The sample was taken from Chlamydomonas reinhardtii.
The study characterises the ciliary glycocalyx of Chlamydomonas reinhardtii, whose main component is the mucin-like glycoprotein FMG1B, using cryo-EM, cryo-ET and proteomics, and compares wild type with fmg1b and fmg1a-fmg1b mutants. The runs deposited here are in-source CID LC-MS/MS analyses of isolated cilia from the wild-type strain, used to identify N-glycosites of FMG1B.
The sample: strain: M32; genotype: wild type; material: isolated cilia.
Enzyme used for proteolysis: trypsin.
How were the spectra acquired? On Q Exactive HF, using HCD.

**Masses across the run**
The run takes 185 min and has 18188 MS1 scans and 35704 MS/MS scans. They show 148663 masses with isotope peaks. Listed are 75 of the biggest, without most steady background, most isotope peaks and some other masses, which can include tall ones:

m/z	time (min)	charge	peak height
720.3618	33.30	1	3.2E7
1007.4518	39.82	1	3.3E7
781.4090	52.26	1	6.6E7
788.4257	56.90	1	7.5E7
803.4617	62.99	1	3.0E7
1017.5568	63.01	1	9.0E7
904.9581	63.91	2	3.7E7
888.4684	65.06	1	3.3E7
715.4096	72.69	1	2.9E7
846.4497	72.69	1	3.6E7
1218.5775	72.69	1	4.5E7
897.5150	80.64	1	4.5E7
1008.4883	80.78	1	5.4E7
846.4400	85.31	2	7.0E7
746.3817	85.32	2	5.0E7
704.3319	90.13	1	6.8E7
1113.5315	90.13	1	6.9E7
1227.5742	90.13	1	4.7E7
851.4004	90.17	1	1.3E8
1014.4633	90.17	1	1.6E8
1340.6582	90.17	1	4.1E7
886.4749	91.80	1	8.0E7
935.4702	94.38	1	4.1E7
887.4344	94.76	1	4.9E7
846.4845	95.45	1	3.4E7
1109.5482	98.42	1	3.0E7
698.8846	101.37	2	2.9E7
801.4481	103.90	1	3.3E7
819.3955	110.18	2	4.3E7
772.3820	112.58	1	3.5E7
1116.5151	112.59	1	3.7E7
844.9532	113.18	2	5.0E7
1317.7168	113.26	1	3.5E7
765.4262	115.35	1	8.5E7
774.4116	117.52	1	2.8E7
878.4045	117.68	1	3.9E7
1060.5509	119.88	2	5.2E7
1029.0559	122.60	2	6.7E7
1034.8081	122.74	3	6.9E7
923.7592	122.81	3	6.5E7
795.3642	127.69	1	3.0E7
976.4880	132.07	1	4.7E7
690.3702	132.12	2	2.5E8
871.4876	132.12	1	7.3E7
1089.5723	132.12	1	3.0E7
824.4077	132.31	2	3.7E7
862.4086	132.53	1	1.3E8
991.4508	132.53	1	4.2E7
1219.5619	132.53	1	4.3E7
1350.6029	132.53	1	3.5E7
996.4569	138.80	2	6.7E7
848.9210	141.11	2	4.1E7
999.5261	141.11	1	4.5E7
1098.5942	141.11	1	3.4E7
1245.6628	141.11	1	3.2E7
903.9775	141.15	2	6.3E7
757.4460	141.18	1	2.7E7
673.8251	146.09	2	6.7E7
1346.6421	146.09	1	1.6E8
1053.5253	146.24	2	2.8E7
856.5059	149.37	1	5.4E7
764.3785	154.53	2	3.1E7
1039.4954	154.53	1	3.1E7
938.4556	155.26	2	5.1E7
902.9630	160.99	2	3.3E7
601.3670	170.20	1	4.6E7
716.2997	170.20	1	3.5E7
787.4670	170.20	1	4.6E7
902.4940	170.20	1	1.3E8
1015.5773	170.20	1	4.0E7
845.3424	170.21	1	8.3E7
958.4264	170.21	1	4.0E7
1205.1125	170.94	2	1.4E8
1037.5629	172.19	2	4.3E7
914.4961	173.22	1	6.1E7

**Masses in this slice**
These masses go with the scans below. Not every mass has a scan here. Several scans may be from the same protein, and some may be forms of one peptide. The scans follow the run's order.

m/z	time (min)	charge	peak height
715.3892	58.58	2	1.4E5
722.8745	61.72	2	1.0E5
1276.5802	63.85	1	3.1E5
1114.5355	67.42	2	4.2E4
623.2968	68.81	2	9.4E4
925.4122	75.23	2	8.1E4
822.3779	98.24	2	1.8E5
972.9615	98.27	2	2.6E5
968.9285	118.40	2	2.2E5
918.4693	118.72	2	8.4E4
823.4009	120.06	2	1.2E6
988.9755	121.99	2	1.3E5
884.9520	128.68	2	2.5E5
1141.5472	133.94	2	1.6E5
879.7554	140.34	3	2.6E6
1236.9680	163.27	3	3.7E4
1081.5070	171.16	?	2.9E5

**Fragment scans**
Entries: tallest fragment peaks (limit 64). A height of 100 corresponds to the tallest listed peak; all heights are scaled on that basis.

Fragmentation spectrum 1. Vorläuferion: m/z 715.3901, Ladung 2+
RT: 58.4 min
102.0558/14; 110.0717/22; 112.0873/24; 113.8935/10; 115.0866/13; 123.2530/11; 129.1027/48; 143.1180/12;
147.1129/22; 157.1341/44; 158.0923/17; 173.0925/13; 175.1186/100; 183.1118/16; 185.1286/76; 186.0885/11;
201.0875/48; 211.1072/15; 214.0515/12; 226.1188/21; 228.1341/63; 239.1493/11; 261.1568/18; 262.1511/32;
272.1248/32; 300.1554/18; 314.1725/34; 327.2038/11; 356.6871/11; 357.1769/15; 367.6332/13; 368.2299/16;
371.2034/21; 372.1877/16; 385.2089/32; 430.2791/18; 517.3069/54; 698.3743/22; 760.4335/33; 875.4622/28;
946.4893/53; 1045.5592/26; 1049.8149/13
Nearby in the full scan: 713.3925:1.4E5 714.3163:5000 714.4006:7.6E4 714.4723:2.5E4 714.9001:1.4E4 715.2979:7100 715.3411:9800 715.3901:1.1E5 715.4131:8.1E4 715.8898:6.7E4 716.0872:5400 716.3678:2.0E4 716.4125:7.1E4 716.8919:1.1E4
Peak identities: 175.1186 y1 +R | 262.1511 y2 +S | 517.3069 y5 +AAL | 760.4335 y7 +KD | 875.4622 y8 +D | 946.4893 y9 +A | 1045.5592 y10 +V | 185.1286 b2 +LA | 314.1725 b3 +E | 385.2089 b4 +A | 158.0923 y1-17 | 157.1341 a2 | 173.0925 AE-28 internal | 201.0875 AE internal | 272.1248 AEA internal | 300.1554 EAV internal | 357.1769 AVAD internal | 102.0558 imm. E | 112.0873 imm. R-17
Top candidate: LAEAVADKDAALSR
Conf.: 0.99
Other candidates: none
Source protein: EF-hand domain-containing protein (CHLRE_09g399215v5, A0A2K3DEV8)

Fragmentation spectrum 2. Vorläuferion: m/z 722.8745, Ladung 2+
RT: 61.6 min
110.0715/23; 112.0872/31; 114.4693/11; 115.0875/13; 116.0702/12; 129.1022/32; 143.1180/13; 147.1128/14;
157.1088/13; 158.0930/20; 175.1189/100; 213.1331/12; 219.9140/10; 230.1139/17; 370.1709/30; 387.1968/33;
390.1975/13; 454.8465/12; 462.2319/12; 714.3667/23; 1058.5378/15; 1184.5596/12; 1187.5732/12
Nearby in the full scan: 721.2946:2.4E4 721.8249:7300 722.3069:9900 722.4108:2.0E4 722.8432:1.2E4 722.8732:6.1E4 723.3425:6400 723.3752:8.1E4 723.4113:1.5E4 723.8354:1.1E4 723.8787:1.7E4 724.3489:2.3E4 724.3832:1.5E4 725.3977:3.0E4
Peak identities: 175.1189 y1 +R | 1187.5732 y11 | 387.1968 b3 +RTE | 1058.5378 b10 | 157.1088 y1-18 | 158.0930 y1-17 | 370.1709 b3-17 | 714.3667 p-17(2+) | 112.0872 imm. R-17
Top candidate: RTESVVGLSEPDR
Conf.: 0.90
Other candidates: none
Source protein: EF-hand domain-containing protein (CHLRE_09g399215v5, A0A2K3DEV8)

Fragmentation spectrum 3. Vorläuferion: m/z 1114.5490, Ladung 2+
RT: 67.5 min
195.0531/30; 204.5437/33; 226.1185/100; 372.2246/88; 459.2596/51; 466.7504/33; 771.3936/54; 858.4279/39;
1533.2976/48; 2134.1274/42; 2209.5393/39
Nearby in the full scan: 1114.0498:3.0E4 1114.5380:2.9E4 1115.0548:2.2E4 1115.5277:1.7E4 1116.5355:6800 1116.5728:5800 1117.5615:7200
Peak identities: 372.2246 y3 +PQK | 459.2596 y4 +S | 771.3936 y8 | 858.4279 y9 +S | 226.1185 PQ internal
Top candidate: ISPGAGGSAGGVGSGGLSSPGSASPQK as its M+1 isotope
Conf.: 0.60
Other candidates: none
Source protein: EF-hand domain-containing protein (CHLRE_09g399215v5, A0A2K3DEV8), if the peptide is right

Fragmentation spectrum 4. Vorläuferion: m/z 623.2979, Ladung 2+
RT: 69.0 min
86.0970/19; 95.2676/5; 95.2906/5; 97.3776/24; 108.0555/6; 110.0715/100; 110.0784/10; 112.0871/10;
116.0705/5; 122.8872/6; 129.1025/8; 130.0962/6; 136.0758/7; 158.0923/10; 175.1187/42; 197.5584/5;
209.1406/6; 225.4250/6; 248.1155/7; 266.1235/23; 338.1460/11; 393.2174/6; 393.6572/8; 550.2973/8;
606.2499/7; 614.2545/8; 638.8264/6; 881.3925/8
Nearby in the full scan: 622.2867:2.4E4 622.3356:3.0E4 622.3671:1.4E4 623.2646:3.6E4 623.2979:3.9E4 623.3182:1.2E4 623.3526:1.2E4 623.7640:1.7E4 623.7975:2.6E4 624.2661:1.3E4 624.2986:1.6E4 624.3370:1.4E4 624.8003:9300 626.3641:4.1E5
Peak identities: 175.1187 y1 +R | 550.2973 y4 +FVE | 881.3925 y7 +DTD | 266.1235 b3 +AGH | 158.0923 y1-17 | 248.1155 b3-18 | 110.0715 imm. H | 112.0871 imm. R-17
Top candidate: AGHVDTDFVER
Conf.: 0.75
Other candidates: none
Source protein: Uncharacterized protein (CHLRE_17g721250v5, A0A2K3CQB1), if the peptide is right

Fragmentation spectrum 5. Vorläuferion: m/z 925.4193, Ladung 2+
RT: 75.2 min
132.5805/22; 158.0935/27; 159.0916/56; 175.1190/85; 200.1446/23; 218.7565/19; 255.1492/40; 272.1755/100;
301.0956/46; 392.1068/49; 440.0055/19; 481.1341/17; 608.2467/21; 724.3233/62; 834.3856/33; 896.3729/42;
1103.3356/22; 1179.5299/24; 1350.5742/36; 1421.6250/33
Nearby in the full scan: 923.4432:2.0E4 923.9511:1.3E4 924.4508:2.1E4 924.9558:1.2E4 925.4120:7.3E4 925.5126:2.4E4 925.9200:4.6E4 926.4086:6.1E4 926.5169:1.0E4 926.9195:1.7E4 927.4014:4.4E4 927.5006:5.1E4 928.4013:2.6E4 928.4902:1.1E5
Peak identities: 175.1190 y1 +R | 724.3233 y8 | 896.3729 y10 +GD | 1179.5299 y13 +PSV | 1421.6250 y17 | 158.0935 y1-17 | 272.1755 a2 | 159.0916 imm. W
Top candidate: WLEAGGGPSVGDGSSSGSSR
Conf.: 0.90
Other candidates: none
Source protein: Uncharacterized protein (CHLRE_10g423600v5, A0A2K3D9D5)

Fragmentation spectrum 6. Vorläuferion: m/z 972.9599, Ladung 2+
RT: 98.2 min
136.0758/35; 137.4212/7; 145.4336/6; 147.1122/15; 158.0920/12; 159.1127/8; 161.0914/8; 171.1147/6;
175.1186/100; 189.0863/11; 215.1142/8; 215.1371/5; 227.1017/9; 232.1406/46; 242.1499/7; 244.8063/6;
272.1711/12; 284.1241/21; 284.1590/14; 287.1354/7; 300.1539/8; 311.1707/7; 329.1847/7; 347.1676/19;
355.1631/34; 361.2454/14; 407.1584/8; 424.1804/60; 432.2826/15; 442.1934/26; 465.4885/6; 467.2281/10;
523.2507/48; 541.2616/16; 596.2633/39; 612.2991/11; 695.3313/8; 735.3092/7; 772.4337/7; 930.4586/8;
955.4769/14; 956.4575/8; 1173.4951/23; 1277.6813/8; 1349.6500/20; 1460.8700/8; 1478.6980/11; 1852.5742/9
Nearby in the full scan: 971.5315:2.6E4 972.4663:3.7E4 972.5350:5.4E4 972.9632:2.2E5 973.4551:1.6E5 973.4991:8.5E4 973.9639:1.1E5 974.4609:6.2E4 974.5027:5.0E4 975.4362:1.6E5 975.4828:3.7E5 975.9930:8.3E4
Peak identities: 175.1186 y1 +R | 467.2281 y3 +YE | 596.2633 y4 +E | 1173.4951 y9 | 189.0863 b2 +ST | 772.4337 b7 | 1349.6500 b12 | 1478.6980 b13 +E | 158.0920 y1-17 | 287.1354 y2-17 | 284.1590 b3-18 | 161.0914 a2 | 311.1707 LQS-18 internal | 329.1847 LQS internal | 136.0758 imm. Y
Top candidate: STLQSVRPAYMDEYER
Conf.: 0.90
Other candidates: none
Source protein: Uncharacterized protein (CHLRE_17g721250v5, A0A2K3CQB1)

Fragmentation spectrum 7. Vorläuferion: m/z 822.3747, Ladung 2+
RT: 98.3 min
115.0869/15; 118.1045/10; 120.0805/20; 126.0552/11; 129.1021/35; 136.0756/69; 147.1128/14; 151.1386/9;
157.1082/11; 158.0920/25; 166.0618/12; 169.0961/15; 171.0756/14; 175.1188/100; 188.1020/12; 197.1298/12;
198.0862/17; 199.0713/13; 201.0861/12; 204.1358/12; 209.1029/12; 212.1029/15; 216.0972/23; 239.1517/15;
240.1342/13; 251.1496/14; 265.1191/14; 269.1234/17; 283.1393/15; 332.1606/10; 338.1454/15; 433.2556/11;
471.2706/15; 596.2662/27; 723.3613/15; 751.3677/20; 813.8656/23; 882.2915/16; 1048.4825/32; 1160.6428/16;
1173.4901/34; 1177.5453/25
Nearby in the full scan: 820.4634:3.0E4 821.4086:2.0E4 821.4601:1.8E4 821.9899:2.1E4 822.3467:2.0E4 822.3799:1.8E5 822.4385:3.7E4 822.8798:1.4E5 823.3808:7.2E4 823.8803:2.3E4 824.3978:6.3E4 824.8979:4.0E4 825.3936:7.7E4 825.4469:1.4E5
Compared with scan 6, this peptide measures about 301.17 Da lighter. The two peak together, so the shorter may have broken off the longer in the ion source. The peaks in common include scan 6's y1, y4 and y9. Shifted by that mass: that scan's b7 to 471.2706 (b4 here), b12 to 1048.4825 (b9 here), b13 to 1177.5453 (b10 here).
Peak identities: 175.1188 y1 +R | 596.2662 y4 +EYE | 1173.4901 y9 | 216.0972 b2 +QS | 471.2706 b4 +VR | 1048.4825 b9 | 1177.5453 b10 +E | 157.1082 y1-18 | 158.0920 y1-17 | 198.0862 b2-18 | 199.0713 b2-17 | 188.1020 a2 | 813.8656 p-17(2+) | 169.0961 PA internal | 332.1606 PAY internal | 136.0756 imm. Y
Top candidate: QSVRPAYMDEYER
Conf.: 0.55
Other candidates: none
Source protein: Uncharacterized protein (CHLRE_17g721250v5, A0A2K3CQB1), if the peptide is right

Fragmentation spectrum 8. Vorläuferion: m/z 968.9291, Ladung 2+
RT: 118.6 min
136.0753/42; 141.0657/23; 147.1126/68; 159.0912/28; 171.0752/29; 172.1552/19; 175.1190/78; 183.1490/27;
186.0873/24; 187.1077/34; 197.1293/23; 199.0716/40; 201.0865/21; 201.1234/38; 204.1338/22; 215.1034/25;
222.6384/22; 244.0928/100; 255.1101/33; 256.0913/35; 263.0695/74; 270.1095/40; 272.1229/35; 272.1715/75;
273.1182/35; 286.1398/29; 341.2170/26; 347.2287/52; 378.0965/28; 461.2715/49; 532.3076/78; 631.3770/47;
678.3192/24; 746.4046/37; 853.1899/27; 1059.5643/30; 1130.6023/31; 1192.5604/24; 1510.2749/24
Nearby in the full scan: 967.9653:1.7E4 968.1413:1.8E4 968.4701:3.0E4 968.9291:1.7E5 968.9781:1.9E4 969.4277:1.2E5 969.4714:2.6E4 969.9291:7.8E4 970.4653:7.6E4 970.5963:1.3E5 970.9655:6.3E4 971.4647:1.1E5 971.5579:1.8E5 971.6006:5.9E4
Peak identities: 147.1126 y1 +K | 347.2287 y3 +SL | 461.2715 y4 +N | 532.3076 y5 +A | 631.3770 y6 +V | 746.4046 y7 +D | 1059.5643 y10 +EAI | 1130.6023 y11 +A | 244.0928 b3 +AGD | 255.1101 ANS-18 internal | 272.1229 AAE internal | 273.1182 ANS internal | 286.1398 DVA internal | 378.0965 DM(+15.99)D internal
Top candidate: AGDM(+15.99)DDDAAEAIDVANSLK
Conf.: 0.99
Other candidates: none
Source protein: Uncharacterized protein (CHLRE_17g721250v5, A0A2K3CQB1)

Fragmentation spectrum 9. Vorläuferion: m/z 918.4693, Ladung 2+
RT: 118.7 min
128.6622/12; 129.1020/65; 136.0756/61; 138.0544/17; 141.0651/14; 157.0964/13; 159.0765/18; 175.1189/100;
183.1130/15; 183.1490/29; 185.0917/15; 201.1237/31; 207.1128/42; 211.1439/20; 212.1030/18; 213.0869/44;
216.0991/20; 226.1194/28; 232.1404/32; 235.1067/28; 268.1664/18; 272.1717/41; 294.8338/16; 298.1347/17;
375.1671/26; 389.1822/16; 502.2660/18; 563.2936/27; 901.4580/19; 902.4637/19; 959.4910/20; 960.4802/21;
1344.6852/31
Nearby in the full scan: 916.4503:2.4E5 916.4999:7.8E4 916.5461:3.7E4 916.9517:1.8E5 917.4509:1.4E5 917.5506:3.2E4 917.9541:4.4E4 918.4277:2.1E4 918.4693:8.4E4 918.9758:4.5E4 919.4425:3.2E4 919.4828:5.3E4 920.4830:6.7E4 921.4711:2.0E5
Peak identities: 175.1189 y1 +R | 563.2936 y5 | 902.4637 y8 +PLE | 959.4910 y9 +G | 1344.6852 y14 | 235.1067 b2 +SF | 375.1671 b4-18 | 207.1128 a2 | 216.0991 GSA internal | 226.1194 AGP internal | 268.1664 GPL internal | 389.1822 PGYA internal | 136.0756 imm. Y
Top candidate: SFASVGSAVAGPLEPGYAR
Conf.: 0.85
Other candidates: none
Source protein: Uncharacterized protein (CHLRE_06g302250v5, A0A2K3DR52)

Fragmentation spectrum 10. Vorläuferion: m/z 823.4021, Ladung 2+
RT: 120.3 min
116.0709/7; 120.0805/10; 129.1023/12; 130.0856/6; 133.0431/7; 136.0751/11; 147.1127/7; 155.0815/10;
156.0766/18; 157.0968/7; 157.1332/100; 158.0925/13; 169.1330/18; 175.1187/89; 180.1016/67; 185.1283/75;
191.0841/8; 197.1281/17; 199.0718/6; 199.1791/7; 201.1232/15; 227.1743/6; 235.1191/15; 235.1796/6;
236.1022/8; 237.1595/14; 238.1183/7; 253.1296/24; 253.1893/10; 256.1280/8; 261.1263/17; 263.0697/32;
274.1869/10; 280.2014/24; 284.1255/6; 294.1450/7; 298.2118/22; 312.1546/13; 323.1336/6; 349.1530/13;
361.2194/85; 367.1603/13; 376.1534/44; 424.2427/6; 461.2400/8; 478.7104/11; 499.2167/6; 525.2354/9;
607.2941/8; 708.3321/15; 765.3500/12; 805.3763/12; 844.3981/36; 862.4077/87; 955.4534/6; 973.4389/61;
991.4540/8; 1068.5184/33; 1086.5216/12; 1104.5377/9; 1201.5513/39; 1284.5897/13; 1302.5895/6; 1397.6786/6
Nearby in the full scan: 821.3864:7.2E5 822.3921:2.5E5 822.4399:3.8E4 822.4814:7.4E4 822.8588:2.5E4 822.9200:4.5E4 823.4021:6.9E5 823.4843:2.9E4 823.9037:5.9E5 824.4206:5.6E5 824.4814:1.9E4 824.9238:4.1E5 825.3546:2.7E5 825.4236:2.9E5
Peak identities: none made
Top candidate: no reliable match

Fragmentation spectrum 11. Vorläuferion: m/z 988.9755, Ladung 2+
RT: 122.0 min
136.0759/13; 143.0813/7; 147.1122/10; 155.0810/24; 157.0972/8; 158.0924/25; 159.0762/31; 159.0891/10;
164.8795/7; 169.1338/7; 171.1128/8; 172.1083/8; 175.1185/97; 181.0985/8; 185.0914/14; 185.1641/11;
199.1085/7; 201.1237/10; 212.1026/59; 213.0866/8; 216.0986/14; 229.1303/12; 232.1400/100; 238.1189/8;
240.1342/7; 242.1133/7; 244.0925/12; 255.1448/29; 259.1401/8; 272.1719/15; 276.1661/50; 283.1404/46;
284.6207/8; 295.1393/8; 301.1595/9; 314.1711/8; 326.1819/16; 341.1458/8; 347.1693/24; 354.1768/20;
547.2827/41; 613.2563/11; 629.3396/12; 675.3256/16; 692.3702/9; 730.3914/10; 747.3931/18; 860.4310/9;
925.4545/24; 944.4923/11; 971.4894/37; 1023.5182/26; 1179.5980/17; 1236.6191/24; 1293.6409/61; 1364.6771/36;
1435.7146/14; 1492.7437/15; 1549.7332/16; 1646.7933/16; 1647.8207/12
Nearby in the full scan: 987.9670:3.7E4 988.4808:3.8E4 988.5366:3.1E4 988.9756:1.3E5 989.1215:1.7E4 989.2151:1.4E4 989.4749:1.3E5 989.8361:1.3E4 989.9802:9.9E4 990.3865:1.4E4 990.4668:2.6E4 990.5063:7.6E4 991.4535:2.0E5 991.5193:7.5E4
Peak identities: 175.1185 y1 +R | 276.1661 y2 +T | 547.2827 y5 +AAE | 747.3931 y7 +SL | 1179.5980 y11 | 1236.6191 y12 +G | 1293.6409 y13 +G | 1364.6771 y14 +A | 1435.7146 y15 +A | 1492.7437 y16 +G | 159.0762 b2 +SA | 216.0986 b3 +G | 613.2563 b8 | 158.0924 y1-17 | 259.1401 y2-17 | 143.0813 AA internal | 155.0810 PG internal | 157.0972 GV internal | 185.0914 DP-28 internal | 201.1237 SL internal | 212.1026 PGG internal | 213.0866 DP internal | 244.0925 AGD internal | 283.1404 PGGA internal | 341.1458 AGDP internal | 354.1768 PGGAA internal
Top candidate: SAGDPGGAAGGGVFESLAAETR
Conf.: 0.99
Other candidates: none
Source protein: EF-hand domain-containing protein (CHLRE_09g399215v5, A0A2K3DEV8)

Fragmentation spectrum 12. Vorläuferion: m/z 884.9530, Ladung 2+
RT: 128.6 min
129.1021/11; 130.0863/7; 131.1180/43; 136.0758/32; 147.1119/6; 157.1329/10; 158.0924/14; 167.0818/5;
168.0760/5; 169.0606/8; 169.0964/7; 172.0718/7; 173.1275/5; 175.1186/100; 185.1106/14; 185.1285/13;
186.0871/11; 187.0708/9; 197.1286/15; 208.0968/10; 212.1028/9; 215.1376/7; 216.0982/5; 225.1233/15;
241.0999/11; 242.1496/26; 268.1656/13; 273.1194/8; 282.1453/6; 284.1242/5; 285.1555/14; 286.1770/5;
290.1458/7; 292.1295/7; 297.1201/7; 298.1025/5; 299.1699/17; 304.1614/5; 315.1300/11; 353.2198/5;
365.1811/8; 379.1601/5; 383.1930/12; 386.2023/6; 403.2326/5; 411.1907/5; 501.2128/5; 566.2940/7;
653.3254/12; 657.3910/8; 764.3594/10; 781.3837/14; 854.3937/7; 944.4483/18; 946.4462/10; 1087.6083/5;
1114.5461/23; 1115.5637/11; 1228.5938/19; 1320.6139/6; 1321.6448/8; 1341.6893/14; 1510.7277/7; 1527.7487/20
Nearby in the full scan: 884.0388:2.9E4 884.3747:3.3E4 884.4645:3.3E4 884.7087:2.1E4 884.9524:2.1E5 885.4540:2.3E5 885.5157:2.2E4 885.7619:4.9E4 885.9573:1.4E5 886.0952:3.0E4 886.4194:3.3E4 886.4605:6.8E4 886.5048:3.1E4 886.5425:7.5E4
Peak identities: 175.1186 y1 +R | 290.1458 y2 +D | 403.2326 y3 +L | 566.2940 y4 +Y | 653.3254 y5 +S | 781.3837 y6 +Q | 944.4483 y7 +Y | 1114.5461 y9 +GL | 1228.5938 y10 +N | 1341.6893 y11 +L | 1527.7487 y13 +GE | 242.1496 b2 +LQ | 299.1699 b3 +G | 158.0924 y1-17 | 273.1194 y2-17 | 386.2023 y3-17 | 764.3594 y6-17 | 1510.7277 y13-17 | 225.1233 b2-17 | 282.1453 b3-17 | 411.1907 b4-17 | 169.0606 GE-18 internal | 172.0718 NG internal | 186.0871 QG internal | 187.0708 GE internal | 216.0982 QS internal | 285.1555 LNG internal | 292.1295 YQ internal | 297.1201 QGE-18 internal | 315.1300 QGE internal | 379.1601 YQS internal | 136.0758 imm. Y
Top candidate: LQGELNGLYQSYLDR
Conf.: 0.99
Other candidates: none
Source protein: Uncharacterized protein (CHLRE_17g721250v5, A0A2K3CQB1)

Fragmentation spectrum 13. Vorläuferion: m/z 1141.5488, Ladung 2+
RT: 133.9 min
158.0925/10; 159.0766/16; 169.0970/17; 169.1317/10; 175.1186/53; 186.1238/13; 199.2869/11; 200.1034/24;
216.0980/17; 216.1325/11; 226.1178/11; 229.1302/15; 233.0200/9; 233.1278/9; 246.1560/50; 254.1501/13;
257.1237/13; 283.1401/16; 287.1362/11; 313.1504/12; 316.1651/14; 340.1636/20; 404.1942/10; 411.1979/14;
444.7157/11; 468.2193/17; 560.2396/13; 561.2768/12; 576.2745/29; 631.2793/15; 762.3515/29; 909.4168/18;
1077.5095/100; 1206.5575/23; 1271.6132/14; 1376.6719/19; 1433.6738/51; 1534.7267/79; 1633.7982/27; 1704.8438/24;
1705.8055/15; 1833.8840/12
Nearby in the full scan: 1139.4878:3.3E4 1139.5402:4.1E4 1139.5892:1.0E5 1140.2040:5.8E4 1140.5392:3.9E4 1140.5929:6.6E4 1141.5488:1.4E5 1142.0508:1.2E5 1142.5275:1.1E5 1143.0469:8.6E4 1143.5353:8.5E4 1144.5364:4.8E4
Peak identities: 175.1186 y1 +R | 246.1560 y2 +A | 576.2745 y6 | 762.3515 y7 +W | 909.4168 y8 +F | 1077.5095 y10 +PA | 1206.5575 y11 +E | 1376.6719 y13 +GL | 1433.6738 y14 +G | 1534.7267 y15 +T | 1633.7982 y16 +V | 1704.8438 y17 +A | 158.0925 y1-17 | 229.1302 y2-17 | 560.2396 b7-18 | 631.2793 b8-18 | 159.0766 GT internal | 169.0970 PA internal | 200.1034 AGA internal | 216.0980 GTG internal | 257.1237 GAGA internal | 287.1362 GTGA internal | 316.1651 PAF internal
Top candidate: YGTGAGAAVTGGLEPAFWSGGEAR
Conf.: 0.99
Other candidates: none
Source protein: EF-hand domain-containing protein (CHLRE_09g399215v5, A0A2K3DEV8)

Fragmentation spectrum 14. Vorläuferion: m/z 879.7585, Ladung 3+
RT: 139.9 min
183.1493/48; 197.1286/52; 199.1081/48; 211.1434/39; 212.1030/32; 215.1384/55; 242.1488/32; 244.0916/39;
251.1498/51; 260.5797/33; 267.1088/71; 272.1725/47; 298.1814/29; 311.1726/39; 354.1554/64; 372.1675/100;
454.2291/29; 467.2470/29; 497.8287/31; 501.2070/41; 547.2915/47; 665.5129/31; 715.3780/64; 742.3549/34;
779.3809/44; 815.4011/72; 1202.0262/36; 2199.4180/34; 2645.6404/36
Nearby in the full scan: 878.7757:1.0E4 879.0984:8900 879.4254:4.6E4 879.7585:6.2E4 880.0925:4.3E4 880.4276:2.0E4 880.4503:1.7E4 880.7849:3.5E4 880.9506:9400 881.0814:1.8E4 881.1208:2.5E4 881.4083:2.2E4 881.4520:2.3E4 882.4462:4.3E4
Peak identities: none made
Top candidate: none found

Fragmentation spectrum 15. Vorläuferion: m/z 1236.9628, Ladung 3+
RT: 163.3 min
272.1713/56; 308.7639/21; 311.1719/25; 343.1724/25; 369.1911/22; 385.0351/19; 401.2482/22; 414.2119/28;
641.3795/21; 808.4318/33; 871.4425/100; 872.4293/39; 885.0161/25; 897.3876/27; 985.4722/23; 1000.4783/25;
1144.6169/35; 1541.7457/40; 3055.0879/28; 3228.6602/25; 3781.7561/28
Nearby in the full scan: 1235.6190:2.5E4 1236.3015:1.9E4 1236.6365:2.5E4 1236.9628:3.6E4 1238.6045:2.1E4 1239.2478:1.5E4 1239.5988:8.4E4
Peak identities: 871.4425 y7 | 1000.4783 y8 +E | 343.1724 b3 +RAD | 414.2119 b4 +A | 808.4318 b8 | 1144.6169 b12 | 311.1719 APAA internal
Top candidate: RADAPPVTPAPAPAAAGAAAAGGSGLGPWSLEPLNWEGR as its M+2 isotope
Conf.: 0.30
Other candidates: RADAPPVTPAPAPAAAGAAAAGGSGLGPWSLEPLN(+0.98)WEGR as its M+1 isotope - 0.25
The extra dalton could be deamidation or an isotope peak.
Source protein: Uncharacterized protein (CHLRE_10g423600v5, A0A2K3D9D5), if the peptide is right

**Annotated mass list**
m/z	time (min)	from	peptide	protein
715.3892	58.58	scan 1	LAEAVADKDAALSR	EF-hand domain-containing protein (A0A2K3DEV8)
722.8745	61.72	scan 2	RTESVVGLSEPDR	EF-hand domain-containing protein (A0A2K3DEV8)
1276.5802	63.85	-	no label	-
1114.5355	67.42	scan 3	ISPGAGGSAGGVGSGGLSSPGSASPQK as its M+1 isotope (uncertain)	EF-hand domain-containing protein (A0A2K3DEV8), if the peptide is right
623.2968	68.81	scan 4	AGHVDTDFVER (uncertain)	Uncharacterized protein (A0A2K3CQB1), if the peptide is right
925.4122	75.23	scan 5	WLEAGGGPSVGDGSSSGSSR	Uncharacterized protein (A0A2K3D9D5)
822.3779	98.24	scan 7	QSVRPAYMDEYER (uncertain)	Uncharacterized protein (A0A2K3CQB1), if the peptide is right
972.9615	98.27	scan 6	STLQSVRPAYMDEYER	Uncharacterized protein (A0A2K3CQB1)
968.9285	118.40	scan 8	AGDM(+15.99)DDDAAEAIDVANSLK	Uncharacterized protein (A0A2K3CQB1)
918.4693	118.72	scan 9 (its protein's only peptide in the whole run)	SFASVGSAVAGPLEPGYAR	Uncharacterized protein (A0A2K3DR52) (rests on one peptide)
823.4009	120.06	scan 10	no label	-
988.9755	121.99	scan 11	SAGDPGGAAGGGVFESLAAETR	EF-hand domain-containing protein (A0A2K3DEV8)
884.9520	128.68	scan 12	LQGELNGLYQSYLDR	Uncharacterized protein (A0A2K3CQB1)
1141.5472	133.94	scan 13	YGTGAGAAVTGGLEPAFWSGGEAR	EF-hand domain-containing protein (A0A2K3DEV8)
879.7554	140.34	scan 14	no label	-
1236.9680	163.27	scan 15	RADAPPVTPAPAPAAAGAAAAGGSGLGPWSLEPLNWEGR as its M+2 isotope (only a guess)	Uncharacterized protein (A0A2K3D9D5), if the peptide is right
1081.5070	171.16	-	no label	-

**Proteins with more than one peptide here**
- Scans 1, 2, 11 and 13: 4 peptides of EF-hand domain-containing protein (CHLRE_09g399215v5, A0A2K3DEV8). These scans cover residues 252-273, 312-335, 469-482 and 955-967 of its 1356 residues. Scan 3 may belong here too.
- Scans 6, 8 and 12: 3 peptides of Uncharacterized protein (CHLRE_17g721250v5, A0A2K3CQB1). These scans cover residues 111-129 and 228-258 of its 443 residues. Scans 4 and 7 may belong here too.